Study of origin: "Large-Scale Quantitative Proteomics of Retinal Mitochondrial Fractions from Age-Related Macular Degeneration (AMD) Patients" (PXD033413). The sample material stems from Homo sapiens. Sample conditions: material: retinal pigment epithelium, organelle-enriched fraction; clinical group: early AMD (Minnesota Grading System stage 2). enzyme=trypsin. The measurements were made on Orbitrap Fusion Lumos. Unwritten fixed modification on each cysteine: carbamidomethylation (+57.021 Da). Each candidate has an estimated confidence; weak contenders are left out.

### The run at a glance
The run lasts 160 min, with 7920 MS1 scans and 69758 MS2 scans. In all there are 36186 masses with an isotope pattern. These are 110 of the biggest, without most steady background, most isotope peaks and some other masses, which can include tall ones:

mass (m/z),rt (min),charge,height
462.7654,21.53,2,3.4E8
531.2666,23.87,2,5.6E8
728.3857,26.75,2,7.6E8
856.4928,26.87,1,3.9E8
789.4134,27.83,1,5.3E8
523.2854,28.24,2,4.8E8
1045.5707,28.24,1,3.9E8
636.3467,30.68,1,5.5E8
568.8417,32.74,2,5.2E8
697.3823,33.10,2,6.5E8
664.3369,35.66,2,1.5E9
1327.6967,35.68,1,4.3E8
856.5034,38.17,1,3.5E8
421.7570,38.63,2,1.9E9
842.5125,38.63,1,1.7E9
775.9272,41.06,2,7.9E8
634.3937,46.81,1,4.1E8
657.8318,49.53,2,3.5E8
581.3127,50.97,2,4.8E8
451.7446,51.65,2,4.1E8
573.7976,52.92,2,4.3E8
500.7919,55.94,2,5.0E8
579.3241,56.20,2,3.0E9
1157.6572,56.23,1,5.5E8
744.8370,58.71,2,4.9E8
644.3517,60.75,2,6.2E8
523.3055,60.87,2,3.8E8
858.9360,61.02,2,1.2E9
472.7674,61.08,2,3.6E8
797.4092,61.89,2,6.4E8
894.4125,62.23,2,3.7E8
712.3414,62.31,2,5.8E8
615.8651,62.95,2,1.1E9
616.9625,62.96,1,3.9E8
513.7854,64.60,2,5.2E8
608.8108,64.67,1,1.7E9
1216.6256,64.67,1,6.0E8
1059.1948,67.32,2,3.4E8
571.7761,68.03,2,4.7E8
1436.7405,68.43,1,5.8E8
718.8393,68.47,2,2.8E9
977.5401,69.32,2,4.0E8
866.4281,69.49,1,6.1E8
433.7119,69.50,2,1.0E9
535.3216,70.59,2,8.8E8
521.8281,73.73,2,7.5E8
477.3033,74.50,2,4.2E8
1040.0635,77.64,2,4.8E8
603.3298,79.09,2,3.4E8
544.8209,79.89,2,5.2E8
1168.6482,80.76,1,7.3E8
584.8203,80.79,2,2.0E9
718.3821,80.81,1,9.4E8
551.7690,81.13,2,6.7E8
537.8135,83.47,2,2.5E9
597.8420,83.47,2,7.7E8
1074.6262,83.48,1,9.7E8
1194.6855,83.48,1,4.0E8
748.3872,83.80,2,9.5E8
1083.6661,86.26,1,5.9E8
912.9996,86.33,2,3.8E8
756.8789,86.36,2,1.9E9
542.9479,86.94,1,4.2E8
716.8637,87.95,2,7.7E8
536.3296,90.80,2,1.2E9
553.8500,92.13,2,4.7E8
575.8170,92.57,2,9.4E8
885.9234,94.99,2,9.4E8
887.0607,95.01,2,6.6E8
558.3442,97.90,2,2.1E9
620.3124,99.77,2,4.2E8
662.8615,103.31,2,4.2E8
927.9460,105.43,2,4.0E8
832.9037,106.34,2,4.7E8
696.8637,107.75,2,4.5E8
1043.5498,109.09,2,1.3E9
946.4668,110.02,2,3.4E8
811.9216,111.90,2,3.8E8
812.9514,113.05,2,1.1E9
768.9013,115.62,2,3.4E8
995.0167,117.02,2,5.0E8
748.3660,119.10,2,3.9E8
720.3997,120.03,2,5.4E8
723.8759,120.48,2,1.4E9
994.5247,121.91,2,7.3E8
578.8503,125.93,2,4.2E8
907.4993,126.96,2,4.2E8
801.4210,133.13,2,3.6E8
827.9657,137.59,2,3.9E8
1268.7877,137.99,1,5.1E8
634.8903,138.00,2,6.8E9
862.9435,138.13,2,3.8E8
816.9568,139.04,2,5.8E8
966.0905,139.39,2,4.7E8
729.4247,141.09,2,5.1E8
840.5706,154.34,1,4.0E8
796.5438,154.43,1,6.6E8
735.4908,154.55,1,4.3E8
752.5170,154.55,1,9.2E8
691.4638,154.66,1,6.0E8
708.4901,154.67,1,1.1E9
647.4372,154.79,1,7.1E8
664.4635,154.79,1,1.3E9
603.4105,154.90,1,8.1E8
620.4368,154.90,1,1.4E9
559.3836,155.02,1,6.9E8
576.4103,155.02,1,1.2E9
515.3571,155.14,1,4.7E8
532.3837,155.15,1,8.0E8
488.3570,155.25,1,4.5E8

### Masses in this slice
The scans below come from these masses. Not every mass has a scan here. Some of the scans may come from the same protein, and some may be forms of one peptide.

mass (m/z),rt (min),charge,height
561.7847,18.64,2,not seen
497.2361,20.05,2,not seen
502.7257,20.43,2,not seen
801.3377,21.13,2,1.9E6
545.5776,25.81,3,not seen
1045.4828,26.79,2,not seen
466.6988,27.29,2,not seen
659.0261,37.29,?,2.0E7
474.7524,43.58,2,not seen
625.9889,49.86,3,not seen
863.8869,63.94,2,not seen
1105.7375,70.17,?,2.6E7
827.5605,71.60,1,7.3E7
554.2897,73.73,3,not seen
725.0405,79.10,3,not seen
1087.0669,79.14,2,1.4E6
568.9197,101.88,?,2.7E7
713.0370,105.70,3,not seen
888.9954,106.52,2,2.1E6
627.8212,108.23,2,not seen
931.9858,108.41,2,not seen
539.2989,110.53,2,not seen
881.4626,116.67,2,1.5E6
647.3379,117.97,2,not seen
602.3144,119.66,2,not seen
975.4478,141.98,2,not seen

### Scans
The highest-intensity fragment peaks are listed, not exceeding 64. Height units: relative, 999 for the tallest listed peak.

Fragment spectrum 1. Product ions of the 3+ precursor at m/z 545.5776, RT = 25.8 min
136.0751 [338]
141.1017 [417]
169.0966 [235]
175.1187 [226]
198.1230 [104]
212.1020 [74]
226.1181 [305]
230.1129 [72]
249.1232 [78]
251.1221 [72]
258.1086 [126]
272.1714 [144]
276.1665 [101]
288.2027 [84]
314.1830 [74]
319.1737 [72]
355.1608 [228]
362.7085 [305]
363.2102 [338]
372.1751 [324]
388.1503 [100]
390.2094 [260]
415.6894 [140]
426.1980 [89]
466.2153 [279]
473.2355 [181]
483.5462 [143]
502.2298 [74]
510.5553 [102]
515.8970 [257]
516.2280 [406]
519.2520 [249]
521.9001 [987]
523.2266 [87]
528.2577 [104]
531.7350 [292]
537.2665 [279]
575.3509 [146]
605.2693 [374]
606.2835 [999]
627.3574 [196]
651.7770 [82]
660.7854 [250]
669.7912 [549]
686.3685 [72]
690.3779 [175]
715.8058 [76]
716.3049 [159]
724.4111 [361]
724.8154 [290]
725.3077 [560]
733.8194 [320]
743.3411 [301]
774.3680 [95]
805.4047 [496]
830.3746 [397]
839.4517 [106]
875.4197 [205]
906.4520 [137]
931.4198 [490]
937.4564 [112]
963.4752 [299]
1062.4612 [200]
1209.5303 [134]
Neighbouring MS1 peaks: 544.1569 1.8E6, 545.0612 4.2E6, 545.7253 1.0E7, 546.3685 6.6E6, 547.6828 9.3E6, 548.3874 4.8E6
Hits:
* APQEFMTSHSEAGSR - near certain
Source protein: ADP-dependent glucokinase (ADPGK, Q9BRR6)
Assigned peaks: a2 = 141.1017; b2 = 169.0966; y1 = 175.1187; internal PQ-28 = 198.1230; internal PQ = 226.1181; internal QE-28 = 230.1129; y5-18(2+) = 251.1221; internal QE = 258.1086; y3 = 319.1737; internal PQE = 355.1608; y7(2+) = 372.1751; y4 = 390.2094; y8(2+) = 415.6894; b4 = 426.1980; y9(2+) = 466.2153; y5-17 = 502.2298; y5 = 519.2520; y14(3+) = 521.9001; y10-17(2+) = 523.2266; y10(2+) = 531.7350; y11(2+) = 605.2693; y6 = 606.2835; y12-18(2+) = 660.7854; y12(2+) = 669.7912; y13-18(2+) = 724.8154; y13-17(2+) = 725.3077; y13(2+) = 733.8194; y7 = 743.3411; y8 = 830.3746; y9 = 931.4198; y10 = 1062.4612; y11 = 1209.5303

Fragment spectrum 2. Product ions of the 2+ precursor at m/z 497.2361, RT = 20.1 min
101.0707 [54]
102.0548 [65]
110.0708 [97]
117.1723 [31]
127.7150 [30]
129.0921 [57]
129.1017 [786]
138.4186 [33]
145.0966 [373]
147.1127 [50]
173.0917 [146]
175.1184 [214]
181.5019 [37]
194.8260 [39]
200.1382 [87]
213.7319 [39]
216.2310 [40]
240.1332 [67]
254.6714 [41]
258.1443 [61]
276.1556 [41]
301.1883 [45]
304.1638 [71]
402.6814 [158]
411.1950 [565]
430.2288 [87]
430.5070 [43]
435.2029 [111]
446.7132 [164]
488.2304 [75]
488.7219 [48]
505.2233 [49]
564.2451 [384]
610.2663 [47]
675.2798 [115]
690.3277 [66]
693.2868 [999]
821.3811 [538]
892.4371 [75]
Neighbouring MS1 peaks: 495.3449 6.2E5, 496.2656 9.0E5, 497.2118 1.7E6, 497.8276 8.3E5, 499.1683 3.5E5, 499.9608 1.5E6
Hits:
* TAKEEMER - near certain
Source protein: Succinate dehydrogenase cytochrome b560 subunit, mitochondrial (SDHC, Q99643)
Assigned peaks: E immonium = 102.0548; a2 = 145.0966; b2 = 173.0917; y1 = 175.1184; internal AK = 200.1382; internal KE-18 = 240.1332; internal KE = 258.1443; b3 = 301.1883; y2 = 304.1638; y6-17(2+) = 402.6814; y6(2+) = 411.1950; b4 = 430.2288; y3 = 435.2029; y7(2+) = 446.7132; parent-18(2+) = 488.2304; parent-17(2+) = 488.7219; y4 = 564.2451; y5-18 = 675.2798; y5 = 693.2868; y6 = 821.3811

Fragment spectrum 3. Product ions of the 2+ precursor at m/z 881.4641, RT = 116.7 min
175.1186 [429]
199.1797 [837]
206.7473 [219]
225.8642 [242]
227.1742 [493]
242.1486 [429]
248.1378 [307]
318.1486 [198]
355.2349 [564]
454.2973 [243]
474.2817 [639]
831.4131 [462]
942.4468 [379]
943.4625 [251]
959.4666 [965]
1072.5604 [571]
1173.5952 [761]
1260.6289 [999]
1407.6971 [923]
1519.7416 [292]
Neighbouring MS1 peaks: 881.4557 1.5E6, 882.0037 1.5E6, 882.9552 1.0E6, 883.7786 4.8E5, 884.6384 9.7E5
Hits:
* LLQFSTIQQNDWLR - near certain
Source protein: Transmembrane protein 267 (TMEM267, Q0VDI3)
Assigned peaks: y1 = 175.1186; a2 = 199.1797; b2 = 227.1742; internal LQ = 242.1486; b3 = 355.2349; y3 = 474.2817; y6 = 831.4131; y7-17 = 942.4468; y7 = 959.4666; y8 = 1072.5604; y9 = 1173.5952; y10 = 1260.6289; y11 = 1407.6971

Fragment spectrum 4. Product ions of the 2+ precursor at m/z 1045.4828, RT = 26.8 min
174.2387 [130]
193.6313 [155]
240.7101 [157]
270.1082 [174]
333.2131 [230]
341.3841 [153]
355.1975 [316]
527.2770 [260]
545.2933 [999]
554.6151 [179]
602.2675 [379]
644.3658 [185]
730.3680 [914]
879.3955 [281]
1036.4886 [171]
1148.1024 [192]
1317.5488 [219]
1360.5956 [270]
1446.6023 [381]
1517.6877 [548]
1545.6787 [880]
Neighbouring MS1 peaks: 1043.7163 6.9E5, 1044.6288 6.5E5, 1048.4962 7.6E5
Hits: unidentified

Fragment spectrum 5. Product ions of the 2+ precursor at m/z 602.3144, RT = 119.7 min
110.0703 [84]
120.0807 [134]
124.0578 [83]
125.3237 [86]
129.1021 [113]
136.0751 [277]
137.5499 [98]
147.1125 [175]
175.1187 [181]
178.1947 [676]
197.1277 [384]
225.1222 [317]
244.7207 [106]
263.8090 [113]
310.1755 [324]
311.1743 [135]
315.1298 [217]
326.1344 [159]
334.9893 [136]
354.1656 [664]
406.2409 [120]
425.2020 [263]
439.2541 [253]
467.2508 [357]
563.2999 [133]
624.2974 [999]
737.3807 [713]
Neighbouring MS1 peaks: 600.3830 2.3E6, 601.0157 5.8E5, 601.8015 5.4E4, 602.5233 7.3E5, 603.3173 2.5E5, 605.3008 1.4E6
Hits:
* [Gln->pyro-Glu]-QLELLAQDYK - near certain
Source protein: Mitofusin-2 (MFN2, O95140)
Assigned peaks: y1-18 = 129.1021; Y immonium = 136.0751; y1 = 147.1125; a2 = 197.1277; b2 = 225.1222; y2 = 310.1755; internal AQD = 315.1298; b3 = 354.1656; y3 = 425.2020; a4 = 439.2541; b4 = 467.2508; y5 = 624.2974; y6 = 737.3807

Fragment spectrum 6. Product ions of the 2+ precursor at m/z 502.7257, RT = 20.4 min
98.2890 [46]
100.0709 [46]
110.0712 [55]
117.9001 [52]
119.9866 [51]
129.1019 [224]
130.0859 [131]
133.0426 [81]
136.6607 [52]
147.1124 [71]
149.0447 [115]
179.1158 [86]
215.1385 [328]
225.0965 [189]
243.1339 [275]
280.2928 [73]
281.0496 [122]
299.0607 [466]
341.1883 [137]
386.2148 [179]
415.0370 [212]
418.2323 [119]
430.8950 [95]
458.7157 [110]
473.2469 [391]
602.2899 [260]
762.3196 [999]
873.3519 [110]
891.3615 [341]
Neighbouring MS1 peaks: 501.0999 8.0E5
Hits:
* IECESPNR - near certain
Source protein: Phospholipid-transporting ATPase IA (ATP8A1, Q9Y2Q0)
Assigned peaks: C(cam) immonium = 133.0426; a2 = 215.1385; b2 = 243.1339; y3 = 386.2148; y4 = 473.2469; y5 = 602.2899; y6 = 762.3196; y7-18 = 873.3519; y7 = 891.3615

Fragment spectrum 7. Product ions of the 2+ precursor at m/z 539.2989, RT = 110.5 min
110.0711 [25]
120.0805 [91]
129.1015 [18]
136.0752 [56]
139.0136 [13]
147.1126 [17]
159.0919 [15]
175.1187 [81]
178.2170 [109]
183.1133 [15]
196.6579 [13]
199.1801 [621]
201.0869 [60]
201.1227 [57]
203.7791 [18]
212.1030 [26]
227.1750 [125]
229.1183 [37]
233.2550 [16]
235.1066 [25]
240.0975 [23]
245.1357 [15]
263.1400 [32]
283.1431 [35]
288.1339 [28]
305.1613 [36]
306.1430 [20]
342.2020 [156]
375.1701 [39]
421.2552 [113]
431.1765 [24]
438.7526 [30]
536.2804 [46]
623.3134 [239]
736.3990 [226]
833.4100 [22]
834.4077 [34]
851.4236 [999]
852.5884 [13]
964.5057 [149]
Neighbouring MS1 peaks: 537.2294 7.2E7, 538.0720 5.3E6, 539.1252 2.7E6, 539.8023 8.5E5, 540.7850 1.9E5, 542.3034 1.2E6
Hits:
* IIDISDVFR - near certain
Source protein: Aspartate--tRNA ligase, mitochondrial (DARS2, Q6PI48)
Assigned peaks: F immonium = 120.0805; y1 = 175.1187; internal IS-18 = 183.1133; a2 = 199.1801; internal IS = 201.1227; b2 = 227.1750; internal ID = 229.1183; y2-17 = 305.1613; b3 = 342.2020; y3 = 421.2552; internal DISD = 431.1765; y4 = 536.2804; y5 = 623.3134; y6 = 736.3990; y7-18 = 833.4100; y7 = 851.4236; y8 = 964.5057

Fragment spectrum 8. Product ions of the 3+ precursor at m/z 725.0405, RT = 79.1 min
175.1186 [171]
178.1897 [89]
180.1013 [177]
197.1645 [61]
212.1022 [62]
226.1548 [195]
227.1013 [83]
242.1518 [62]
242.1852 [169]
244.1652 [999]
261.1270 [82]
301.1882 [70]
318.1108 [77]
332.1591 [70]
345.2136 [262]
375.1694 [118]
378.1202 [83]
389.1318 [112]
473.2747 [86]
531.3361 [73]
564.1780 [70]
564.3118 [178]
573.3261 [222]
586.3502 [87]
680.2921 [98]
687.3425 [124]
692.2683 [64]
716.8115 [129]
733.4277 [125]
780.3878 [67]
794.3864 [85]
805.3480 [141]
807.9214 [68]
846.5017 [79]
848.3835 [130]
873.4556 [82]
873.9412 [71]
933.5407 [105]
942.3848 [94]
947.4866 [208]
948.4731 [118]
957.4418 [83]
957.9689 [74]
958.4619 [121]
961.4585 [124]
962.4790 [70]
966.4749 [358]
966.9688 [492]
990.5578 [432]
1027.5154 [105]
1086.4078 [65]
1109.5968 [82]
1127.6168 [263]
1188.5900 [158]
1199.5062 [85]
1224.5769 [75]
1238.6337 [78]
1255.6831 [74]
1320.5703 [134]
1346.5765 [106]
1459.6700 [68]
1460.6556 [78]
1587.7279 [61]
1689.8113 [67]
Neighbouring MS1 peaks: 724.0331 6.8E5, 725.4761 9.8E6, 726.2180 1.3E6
Hits:
* LKGEMMDLQHGSLFLQTPK - near certain
Source protein: L-lactate dehydrogenase B chain (LDHB, P07195)
Assigned peaks: y2-18 = 226.1548; internal LQ = 242.1518; b2 = 242.1852; y2 = 244.1652; internal GEM = 318.1108; y3 = 345.2136; y4 = 473.2747; y10(2+) = 564.3118; y5 = 586.3502; y6 = 733.4277; b14(2+) = 794.3864; b7 = 805.3480; y14(2+) = 807.9214; y7 = 846.5017; y15(2+) = 873.4556; y8 = 933.5407; y17-17(2+) = 957.9689; y17(2+) = 966.4749; y17(2+) iso1 = 966.9688; y9 = 990.5578; y10-18 = 1109.5968; y10 = 1127.6168; y11-17 = 1238.6337; y11 = 1255.6831

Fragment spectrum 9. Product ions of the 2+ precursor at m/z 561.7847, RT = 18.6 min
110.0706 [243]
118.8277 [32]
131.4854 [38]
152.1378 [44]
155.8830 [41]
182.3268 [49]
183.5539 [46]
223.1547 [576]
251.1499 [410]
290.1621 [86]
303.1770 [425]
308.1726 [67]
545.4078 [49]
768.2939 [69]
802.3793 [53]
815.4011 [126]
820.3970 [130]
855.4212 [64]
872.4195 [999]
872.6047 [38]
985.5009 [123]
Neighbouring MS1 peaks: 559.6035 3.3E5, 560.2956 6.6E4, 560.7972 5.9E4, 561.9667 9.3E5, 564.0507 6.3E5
Hits:
* HIGPGDKDQR - very likely
Source protein: Glycine dehydrogenase (decarboxylating), mitochondrial (GLDC, P23378)
Assigned peaks: H immonium = 110.0706; a2 = 223.1547; b2 = 251.1499; b3-18 = 290.1621; y2 = 303.1770; b3 = 308.1726; b8-18 = 802.3793; y7 = 815.4011; b8 = 820.3970; y8 = 872.4195; y9 = 985.5009

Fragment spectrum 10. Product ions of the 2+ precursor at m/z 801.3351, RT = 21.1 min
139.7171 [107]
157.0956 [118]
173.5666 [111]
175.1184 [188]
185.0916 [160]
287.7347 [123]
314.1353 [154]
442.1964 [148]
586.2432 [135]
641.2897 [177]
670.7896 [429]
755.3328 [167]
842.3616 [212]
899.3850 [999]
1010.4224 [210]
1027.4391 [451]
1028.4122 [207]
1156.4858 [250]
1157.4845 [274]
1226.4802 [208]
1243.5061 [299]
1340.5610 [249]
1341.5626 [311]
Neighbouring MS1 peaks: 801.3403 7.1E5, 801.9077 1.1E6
Hits:
* SSSPSEQGSNSTYDR - near certain
Source protein: Discoidin domain-containing receptor 2 (DDR2, Q16832)
Assigned peaks: internal SP-28 = 157.0956; y1 = 175.1184; internal SP = 185.0916; internal PSE = 314.1353; internal PSEQGS = 586.2432; y5 = 641.2897; y12(2+) = 670.7896; y6 = 755.3328; y7 = 842.3616; y8 = 899.3850; y9-17 = 1010.4224; y9 = 1027.4391; y10 = 1156.4858; y10 iso1 = 1157.4845; y11-17 = 1226.4802; y11 = 1243.5061; y12 = 1340.5610; y12 iso1 = 1341.5626

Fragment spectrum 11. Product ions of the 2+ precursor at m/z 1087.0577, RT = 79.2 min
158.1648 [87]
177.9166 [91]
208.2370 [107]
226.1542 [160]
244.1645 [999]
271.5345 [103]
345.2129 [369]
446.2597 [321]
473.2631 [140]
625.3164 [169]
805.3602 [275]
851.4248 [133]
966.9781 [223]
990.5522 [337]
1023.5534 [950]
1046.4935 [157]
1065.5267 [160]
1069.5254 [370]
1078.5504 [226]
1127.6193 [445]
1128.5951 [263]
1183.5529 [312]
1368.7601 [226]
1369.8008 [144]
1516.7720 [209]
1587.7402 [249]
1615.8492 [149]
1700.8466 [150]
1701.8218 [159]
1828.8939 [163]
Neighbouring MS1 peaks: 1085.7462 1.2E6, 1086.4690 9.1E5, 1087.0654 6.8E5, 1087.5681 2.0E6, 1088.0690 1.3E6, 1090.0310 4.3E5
Same neutral mass as scan 8, in a different charge state and at about the same time. Shared peaks include scan 8's b7, y2, y3, y4, y9 and y10.
Hits:
* LKGEMMDLQHGSLFLQTPK - very likely
Source protein: L-lactate dehydrogenase B chain (LDHB, P07195)
Assigned peaks: y2-18 = 226.1542; y2 = 244.1645; y3 = 345.2129; y4 = 473.2631; b7 = 805.3602; y9 = 990.5522; b9 = 1046.4935; parent-17(2+) = 1078.5504; y10 = 1127.6193; b10 = 1183.5529; y12 = 1368.7601; b14 = 1587.7402; b15 = 1700.8466; b16 = 1828.8939

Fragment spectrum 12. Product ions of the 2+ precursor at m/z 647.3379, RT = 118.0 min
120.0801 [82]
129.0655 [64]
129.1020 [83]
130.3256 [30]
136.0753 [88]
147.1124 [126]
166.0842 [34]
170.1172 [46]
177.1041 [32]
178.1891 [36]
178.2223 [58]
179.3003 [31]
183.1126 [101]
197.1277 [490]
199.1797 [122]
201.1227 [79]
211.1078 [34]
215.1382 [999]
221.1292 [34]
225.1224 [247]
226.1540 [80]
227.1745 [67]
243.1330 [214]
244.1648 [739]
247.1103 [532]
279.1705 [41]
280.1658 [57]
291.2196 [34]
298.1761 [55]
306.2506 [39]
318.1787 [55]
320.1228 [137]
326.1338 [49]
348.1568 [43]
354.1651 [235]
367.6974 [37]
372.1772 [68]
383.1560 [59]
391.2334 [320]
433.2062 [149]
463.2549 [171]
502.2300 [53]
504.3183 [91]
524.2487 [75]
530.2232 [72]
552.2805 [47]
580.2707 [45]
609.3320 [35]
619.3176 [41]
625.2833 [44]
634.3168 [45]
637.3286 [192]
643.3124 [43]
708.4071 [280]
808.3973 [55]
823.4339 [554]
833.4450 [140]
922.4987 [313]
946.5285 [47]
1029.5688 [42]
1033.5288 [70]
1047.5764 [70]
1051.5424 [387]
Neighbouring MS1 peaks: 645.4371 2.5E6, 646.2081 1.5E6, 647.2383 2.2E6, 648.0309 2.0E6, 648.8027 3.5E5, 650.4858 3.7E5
Hits:
* EIEVDGFLFPK - near certain
Source protein: Sterol 26-hydroxylase, mitochondrial (CYP27A1, Q02318)
Assigned peaks: F immonium = 120.0801; y1-18 = 129.1020; y1 = 147.1124; a2 = 215.1382; b2-18 = 225.1224; y2-18 = 226.1540; b2 = 243.1330; y2 = 244.1648; internal GFL = 318.1787; internal DGF = 320.1228; b3-18 = 354.1651; b3 = 372.1772; y3 = 391.2334; internal DGFL = 433.2062; y4 = 504.3183; b6-18 = 625.2833; y6 = 708.4071; y7 = 823.4339; y8 = 922.4987; y9-18 = 1033.5288; y9 = 1051.5424

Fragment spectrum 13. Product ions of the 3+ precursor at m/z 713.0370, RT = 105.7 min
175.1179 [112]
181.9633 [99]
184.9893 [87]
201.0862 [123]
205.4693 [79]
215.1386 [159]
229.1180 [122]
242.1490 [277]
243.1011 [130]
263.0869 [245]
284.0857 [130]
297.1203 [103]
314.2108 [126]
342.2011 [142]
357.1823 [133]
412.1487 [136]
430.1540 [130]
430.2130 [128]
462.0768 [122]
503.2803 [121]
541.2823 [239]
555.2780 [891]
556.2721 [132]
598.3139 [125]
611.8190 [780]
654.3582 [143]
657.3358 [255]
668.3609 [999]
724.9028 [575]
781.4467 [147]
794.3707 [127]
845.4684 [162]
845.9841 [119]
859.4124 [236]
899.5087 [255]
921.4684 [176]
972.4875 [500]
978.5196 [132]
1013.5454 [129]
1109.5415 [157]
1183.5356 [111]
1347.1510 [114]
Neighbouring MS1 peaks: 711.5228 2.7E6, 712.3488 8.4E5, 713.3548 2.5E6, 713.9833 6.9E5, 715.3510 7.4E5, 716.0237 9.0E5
Hits:
* NRPSFQEIHLLLLQQGDE - near certain
Source protein: Discoidin domain-containing receptor 2 (DDR2, Q16832)
Assigned peaks: internal LQ = 242.1490; y2 = 263.0869; y4-18 = 430.1540; b9(2+) = 555.2780; b10(2+) = 611.8190; b11(2+) = 668.3609; b12(2+) = 724.9028; b13(2+) = 781.4467; b14(2+) = 845.4684; b7 = 859.4124; b8 = 972.4875; b9 = 1109.5415

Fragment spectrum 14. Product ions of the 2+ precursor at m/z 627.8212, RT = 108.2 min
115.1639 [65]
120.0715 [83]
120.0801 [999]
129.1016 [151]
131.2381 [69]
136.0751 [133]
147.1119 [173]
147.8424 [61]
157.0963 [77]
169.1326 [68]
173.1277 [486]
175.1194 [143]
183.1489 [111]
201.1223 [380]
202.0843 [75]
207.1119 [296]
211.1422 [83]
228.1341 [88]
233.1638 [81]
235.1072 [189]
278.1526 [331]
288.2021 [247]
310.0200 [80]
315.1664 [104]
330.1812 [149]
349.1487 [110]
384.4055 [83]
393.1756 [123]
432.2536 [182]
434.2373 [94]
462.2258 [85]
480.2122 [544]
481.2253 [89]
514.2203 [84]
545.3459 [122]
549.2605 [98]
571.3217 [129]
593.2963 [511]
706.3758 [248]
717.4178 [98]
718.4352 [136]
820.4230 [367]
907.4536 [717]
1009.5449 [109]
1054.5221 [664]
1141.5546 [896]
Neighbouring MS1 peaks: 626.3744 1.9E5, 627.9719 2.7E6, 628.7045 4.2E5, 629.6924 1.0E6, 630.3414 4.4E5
Hits:
* ISFSNIISDMK - near certain
Source protein: Small ribosomal subunit protein mS31 (MRPS31, Q92665)
Assigned peaks: F immonium = 120.0801; y1-18 = 129.1016; y1 = 147.1119; a2 = 173.1277; b2 = 201.1223; internal SF-28 = 207.1119; internal NI = 228.1341; internal SF = 235.1072; y2 = 278.1526; internal SNI = 315.1664; b3-18 = 330.1812; internal FSN = 349.1487; y3 = 393.1756; y4 = 480.2122; b5 = 549.2605; y5 = 593.2963; y6 = 706.3758; y7 = 820.4230; y8 = 907.4536; y9 = 1054.5221; y10 = 1141.5546

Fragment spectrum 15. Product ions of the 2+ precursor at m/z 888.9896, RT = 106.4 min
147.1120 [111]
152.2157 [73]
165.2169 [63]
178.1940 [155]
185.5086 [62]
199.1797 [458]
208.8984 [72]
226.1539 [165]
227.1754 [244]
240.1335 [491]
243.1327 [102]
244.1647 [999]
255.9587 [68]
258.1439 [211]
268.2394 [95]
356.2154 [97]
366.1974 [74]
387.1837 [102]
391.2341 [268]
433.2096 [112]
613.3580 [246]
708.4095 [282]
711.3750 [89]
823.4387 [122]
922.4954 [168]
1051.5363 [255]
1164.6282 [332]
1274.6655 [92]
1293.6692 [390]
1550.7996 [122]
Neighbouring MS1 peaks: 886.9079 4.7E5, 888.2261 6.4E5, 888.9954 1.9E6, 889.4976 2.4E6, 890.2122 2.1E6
Relative to scan 12, this peptide measures about 483.30 Da heavier. The peaks in common include scan 12's y1, y2, y3, y6, y7, y8 and y9.
Hits:
* IIEKEIEVDGFLFPK - near certain
Source protein: Sterol 26-hydroxylase, mitochondrial (CYP27A1, Q02318)
Assigned peaks: y1 = 147.1120; a2 = 199.1797; y2-18 = 226.1539; b2 = 227.1754; internal EK-18 = 240.1335; internal IE = 243.1327; y2 = 244.1647; internal EK = 258.1439; b3 = 356.2154; internal EKE = 387.1837; y3 = 391.2341; internal DGFL = 433.2096; b5 = 613.3580; y6 = 708.4095; y12(2+) = 711.3750; y7 = 823.4387; y8 = 922.4954; y9 = 1051.5363; y10 = 1164.6282; y11 = 1293.6692; y13 = 1550.7996

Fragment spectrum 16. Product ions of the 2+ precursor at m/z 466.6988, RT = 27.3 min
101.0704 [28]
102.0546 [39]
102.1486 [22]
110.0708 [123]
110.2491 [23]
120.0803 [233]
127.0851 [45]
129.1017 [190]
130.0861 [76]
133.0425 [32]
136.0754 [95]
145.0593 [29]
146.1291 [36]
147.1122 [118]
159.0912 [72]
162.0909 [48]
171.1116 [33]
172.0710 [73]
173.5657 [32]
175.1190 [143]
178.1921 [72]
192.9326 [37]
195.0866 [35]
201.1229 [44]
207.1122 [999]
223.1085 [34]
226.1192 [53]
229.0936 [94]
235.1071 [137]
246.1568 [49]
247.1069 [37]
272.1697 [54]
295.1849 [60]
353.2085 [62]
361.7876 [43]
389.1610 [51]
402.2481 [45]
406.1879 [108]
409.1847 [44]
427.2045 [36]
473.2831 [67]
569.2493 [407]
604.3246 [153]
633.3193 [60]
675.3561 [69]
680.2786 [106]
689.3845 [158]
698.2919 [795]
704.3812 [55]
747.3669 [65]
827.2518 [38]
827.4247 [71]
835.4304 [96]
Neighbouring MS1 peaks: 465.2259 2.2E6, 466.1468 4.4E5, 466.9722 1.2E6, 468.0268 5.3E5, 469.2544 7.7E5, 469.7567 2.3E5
Hits:
* SFEYCAR - near certain
Source protein: Mitochondrial Rho GTPase 1 (RHOT1, Q8IXI2)
Assigned peaks: E immonium = 102.0546; F immonium = 120.0803; C(cam) immonium = 133.0425; Y immonium = 136.0754; y1 = 175.1190; a2 = 207.1122; b2 = 235.1071; y2 = 246.1568; y3-17 = 389.1610; y3 = 406.1879; y4 = 569.2493; y5-18 = 680.2786; y5 = 698.2919

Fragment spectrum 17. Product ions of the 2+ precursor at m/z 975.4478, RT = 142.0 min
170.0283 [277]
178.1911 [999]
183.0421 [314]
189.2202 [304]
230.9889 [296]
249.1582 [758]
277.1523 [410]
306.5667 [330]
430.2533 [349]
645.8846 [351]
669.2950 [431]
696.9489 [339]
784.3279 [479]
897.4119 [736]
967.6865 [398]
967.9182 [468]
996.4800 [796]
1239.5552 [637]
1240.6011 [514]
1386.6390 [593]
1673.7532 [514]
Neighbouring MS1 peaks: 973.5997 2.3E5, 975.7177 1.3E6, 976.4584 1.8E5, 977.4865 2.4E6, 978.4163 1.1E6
Hits:
* LYTDAFNEVIDDFMTR - very likely
Source protein: Sterol 26-hydroxylase, mitochondrial (CYP27A1, Q02318)
Assigned peaks: a2 = 249.1582; b2 = 277.1523; y5 = 669.2950; y6 = 784.3279; y7 = 897.4119; y8 = 996.4800; y10 = 1239.5552; y11 = 1386.6390; y14 = 1673.7532

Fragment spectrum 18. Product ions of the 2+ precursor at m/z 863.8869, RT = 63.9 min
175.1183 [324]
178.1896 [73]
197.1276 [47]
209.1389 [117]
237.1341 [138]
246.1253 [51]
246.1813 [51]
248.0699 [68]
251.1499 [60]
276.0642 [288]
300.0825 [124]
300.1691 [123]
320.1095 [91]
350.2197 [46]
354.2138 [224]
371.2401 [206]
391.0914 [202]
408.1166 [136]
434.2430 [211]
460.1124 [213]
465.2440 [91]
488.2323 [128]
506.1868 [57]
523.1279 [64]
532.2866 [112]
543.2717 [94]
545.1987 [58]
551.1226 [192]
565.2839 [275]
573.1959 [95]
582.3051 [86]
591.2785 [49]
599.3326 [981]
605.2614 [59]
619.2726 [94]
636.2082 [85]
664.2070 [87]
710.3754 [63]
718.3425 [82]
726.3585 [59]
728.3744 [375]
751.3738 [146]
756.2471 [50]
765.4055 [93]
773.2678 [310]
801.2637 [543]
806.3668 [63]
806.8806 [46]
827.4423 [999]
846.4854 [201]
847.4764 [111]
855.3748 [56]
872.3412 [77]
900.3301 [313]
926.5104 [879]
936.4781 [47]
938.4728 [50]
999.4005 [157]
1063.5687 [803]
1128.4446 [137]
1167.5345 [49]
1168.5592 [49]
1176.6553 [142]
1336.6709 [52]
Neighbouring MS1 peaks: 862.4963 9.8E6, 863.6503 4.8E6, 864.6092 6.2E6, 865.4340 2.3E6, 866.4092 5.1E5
Hits:
* DCDCLHVVEPMPVR - near certain
Source protein: Transmembrane protein 9B (TMEM9B, Q9NQ34)
Assigned peaks: y1 = 175.1183; internal PV = 197.1276; internal HV-28 = 209.1389; internal HV = 237.1341; a2 = 248.0699; internal LH = 251.1499; b2 = 276.0642; internal LHV = 350.2197; y3-17 = 354.2138; y3 = 371.2401; b3 = 391.0914; internal HVVE = 465.2440; a4 = 523.1279; y9(2+) = 532.2866; b4 = 551.1226; y5-17 = 582.3051; y5 = 599.3326; a5 = 636.2082; b5 = 664.2070; y12(2+) = 726.3585; y6 = 728.3744; a6 = 773.2678; b6 = 801.2637; y13(2+) = 806.3668; y7 = 827.4423; parent-17(2+) = 855.3748; a7 = 872.3412; b7 = 900.3301; y8 = 926.5104; b8 = 999.4005; y9 = 1063.5687; b9 = 1128.4446; y10 = 1176.6553

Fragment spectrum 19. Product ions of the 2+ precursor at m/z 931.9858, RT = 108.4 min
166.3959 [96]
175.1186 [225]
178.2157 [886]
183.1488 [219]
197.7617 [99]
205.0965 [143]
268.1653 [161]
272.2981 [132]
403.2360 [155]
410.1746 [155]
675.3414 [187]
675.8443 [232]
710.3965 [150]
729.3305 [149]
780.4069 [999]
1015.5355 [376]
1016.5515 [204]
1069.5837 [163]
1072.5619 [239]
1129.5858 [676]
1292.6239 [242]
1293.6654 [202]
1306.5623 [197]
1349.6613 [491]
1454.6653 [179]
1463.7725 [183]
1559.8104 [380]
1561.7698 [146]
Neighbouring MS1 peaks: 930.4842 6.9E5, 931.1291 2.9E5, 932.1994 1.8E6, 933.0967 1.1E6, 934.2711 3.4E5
Hits:
* FGVPLGYGGPHAAFFAVR - very likely
Source protein: Glycine dehydrogenase (decarboxylating), mitochondrial (GLDC, P23378)
Assigned peaks: y1 = 175.1186; b2 = 205.0965; internal PLG = 268.1653; y13(2+) = 675.3414; y13(2+) iso1 = 675.8443; y6 = 710.3965; y15(2+) = 780.4069; y9 = 1015.5355; y10 = 1072.5619; y11 = 1129.5858; y13 = 1349.6613; y15 = 1559.8104

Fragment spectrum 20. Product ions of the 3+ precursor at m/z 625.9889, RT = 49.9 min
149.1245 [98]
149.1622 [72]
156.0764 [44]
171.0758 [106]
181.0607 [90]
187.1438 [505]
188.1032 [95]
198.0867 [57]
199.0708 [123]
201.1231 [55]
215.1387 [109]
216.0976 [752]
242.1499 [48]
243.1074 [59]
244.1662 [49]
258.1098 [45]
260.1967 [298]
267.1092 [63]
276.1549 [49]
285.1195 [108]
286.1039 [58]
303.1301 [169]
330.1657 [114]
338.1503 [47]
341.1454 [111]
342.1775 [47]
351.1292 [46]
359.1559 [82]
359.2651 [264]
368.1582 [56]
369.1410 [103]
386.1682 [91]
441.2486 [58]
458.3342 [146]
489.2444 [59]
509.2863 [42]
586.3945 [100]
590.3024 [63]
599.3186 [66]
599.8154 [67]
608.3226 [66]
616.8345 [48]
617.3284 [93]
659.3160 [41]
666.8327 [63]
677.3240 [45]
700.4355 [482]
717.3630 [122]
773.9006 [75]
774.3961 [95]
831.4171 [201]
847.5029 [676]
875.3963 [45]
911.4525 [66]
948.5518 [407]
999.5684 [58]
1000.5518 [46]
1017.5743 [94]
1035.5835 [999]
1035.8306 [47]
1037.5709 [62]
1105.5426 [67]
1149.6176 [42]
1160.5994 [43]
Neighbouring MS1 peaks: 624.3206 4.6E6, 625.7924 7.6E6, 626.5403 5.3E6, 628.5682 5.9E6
Hits:
* TLDLTGAVGHHGDNLVEK - very likely
Source protein: Sec1 family domain-containing protein 2 (SCFD2, Q8WU76)
Assigned peaks: a2 = 187.1438; b2 = 215.1387; y2 = 276.1549; b3 = 330.1657; y13(2+) = 666.8327; y14(2+) = 717.3630; y15(2+) = 773.9006; y7 = 774.3961; y16(2+) = 831.4171; y8 = 911.4525; y10 = 1105.5426
Probable second peptide in the scan: TNSTFNQVVLK (2+, m/z 625.84): b2 = 216.0976; y2 = 260.1967; b3 = 303.1301; y3 = 359.2651; y4 = 458.3342; y5 = 586.3945; y6 = 700.4355; y7 = 847.5029; y8 = 948.5518; y9 = 1035.5835; y10 = 1149.6176

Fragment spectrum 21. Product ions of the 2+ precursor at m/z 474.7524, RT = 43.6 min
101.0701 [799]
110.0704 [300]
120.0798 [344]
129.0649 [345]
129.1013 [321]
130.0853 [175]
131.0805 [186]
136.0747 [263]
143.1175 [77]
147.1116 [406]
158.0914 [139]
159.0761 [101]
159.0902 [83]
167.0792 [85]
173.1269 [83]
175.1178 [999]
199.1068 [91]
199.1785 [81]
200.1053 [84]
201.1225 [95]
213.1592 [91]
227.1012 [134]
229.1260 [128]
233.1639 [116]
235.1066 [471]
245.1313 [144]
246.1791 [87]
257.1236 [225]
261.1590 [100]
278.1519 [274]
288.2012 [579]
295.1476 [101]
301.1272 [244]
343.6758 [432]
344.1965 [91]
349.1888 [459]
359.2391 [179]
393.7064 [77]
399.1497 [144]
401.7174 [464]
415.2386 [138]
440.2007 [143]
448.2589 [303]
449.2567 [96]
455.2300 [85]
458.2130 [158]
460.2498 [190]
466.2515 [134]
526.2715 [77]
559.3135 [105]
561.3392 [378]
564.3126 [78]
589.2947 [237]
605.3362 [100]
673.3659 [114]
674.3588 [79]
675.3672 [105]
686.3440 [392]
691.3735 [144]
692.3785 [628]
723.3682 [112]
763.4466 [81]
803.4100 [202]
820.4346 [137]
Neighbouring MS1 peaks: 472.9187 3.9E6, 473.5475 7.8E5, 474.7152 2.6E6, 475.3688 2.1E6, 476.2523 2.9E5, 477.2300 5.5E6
Hits:
* GAQMIVAMK - near certain
Source protein: Protein-serine O-palmitoleoyltransferase porcupine (PORCN, Q9H237)
Assigned peaks: a2 = 101.0701; b2 = 129.0649; y1-18 = 129.1013; y1-17 = 130.0853; y1 = 147.1116; a3 = 229.1260; b3 = 257.1236; y2 = 278.1519; internal MIV = 344.1965; y3 = 349.1888; y4 = 448.2589; y5 = 561.3392; y6 = 692.3785; y7-17 = 803.4100; y7 = 820.4346

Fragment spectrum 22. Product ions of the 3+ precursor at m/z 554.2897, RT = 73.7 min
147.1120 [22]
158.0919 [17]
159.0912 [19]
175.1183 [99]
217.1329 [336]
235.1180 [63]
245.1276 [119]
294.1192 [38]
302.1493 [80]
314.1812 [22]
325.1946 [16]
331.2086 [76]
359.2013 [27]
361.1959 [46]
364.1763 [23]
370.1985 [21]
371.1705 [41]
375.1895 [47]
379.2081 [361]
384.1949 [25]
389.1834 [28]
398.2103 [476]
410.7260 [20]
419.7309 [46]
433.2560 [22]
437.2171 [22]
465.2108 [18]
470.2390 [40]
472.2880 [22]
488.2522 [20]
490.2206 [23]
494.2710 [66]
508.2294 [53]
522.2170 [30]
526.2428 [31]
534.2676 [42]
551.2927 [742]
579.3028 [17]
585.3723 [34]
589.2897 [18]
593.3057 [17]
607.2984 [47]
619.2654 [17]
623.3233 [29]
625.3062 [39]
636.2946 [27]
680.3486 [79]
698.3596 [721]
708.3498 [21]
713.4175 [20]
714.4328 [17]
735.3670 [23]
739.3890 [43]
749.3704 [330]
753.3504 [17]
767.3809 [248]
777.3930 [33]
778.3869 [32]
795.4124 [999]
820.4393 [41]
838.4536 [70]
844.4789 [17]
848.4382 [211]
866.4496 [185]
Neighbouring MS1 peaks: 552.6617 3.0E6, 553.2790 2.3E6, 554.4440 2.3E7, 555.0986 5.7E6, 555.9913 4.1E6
Hits:
* IQHPFGSVPFGYGVR - near certain
Source protein: Sterol 26-hydroxylase, mitochondrial (CYP27A1, Q02318)
Assigned peaks: y1-17 = 158.0919; y1 = 175.1183; internal PF-28 = 217.1329; internal HP = 235.1180; internal PF = 245.1276; internal PFG = 302.1493; y3-17 = 314.1812; y3 = 331.2086; b3-18 = 361.1959; b7-18(2+) = 375.1895; b3 = 379.2081; b7(2+) = 384.1949; internal PFGS = 389.1834; y7(2+) = 398.2103; internal PFGY = 465.2108; internal PFGSV = 488.2522; y4 = 494.2710; y5-17 = 534.2676; y5 = 551.2927; y11(2+) = 593.3057; b5 = 623.3233; b6 = 680.3486; y6 = 698.3596; b14-17(2+) = 735.3670; a7 = 739.3890; b7-18 = 749.3704; b7 = 767.3809; y7-17 = 778.3869; y7 = 795.4124; a8 = 838.4536; b8-18 = 848.4382; b8 = 866.4496

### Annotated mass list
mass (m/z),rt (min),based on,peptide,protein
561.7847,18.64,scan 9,HIGPGDKDQR,GLDC
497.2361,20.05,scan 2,TAKEEMER,SDHC
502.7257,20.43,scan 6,IECESPNR,ATP8A1
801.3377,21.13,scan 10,SSSPSEQGSNSTYDR,DDR2
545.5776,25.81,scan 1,APQEFMTSHSEAGSR,ADPGK
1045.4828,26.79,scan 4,unassigned,-
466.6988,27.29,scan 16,SFEYCAR,RHOT1
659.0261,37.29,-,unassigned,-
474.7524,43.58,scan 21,GAQMIVAMK,PORCN
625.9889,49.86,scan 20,TLDLTGAVGHHGDNLVEK,SCFD2
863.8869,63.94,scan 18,DCDCLHVVEPMPVR,TMEM9B
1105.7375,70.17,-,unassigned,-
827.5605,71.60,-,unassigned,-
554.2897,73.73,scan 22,IQHPFGSVPFGYGVR,CYP27A1
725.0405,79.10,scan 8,LKGEMMDLQHGSLFLQTPK,LDHB
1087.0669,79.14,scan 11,LKGEMMDLQHGSLFLQTPK,LDHB
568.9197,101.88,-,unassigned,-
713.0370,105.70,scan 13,NRPSFQEIHLLLLQQGDE,DDR2
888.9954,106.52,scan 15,IIEKEIEVDGFLFPK,CYP27A1
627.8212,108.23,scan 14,ISFSNIISDMK,MRPS31
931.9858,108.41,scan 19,FGVPLGYGGPHAAFFAVR,GLDC
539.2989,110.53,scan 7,IIDISDVFR,DARS2
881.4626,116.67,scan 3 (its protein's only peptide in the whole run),LLQFSTIQQNDWLR,TMEM267 (rests on one peptide)
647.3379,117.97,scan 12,EIEVDGFLFPK,CYP27A1
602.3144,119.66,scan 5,[Gln->pyro-Glu]-QLELLAQDYK,MFN2
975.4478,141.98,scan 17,LYTDAFNEVIDDFMTR,CYP27A1

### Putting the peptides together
- Scans 9 and 19: 2 peptides of Glycine dehydrogenase (decarboxylating), mitochondrial (GLDC, P23378). These scans cover residues 67-76 and 320-337 of its 1020 residues.
- Scans 10 and 13: 2 peptides of Discoidin domain-containing receptor 2 (DDR2, Q16832). These scans cover residues 459-473 and 838-855 of its 855 residues.
- Scans 12, 15, 17 and 22: 4 peptides of Sterol 26-hydroxylase, mitochondrial (CYP27A1, Q02318). These scans cover residues 173-188, 406-420 and 460-474 of its 531 residues.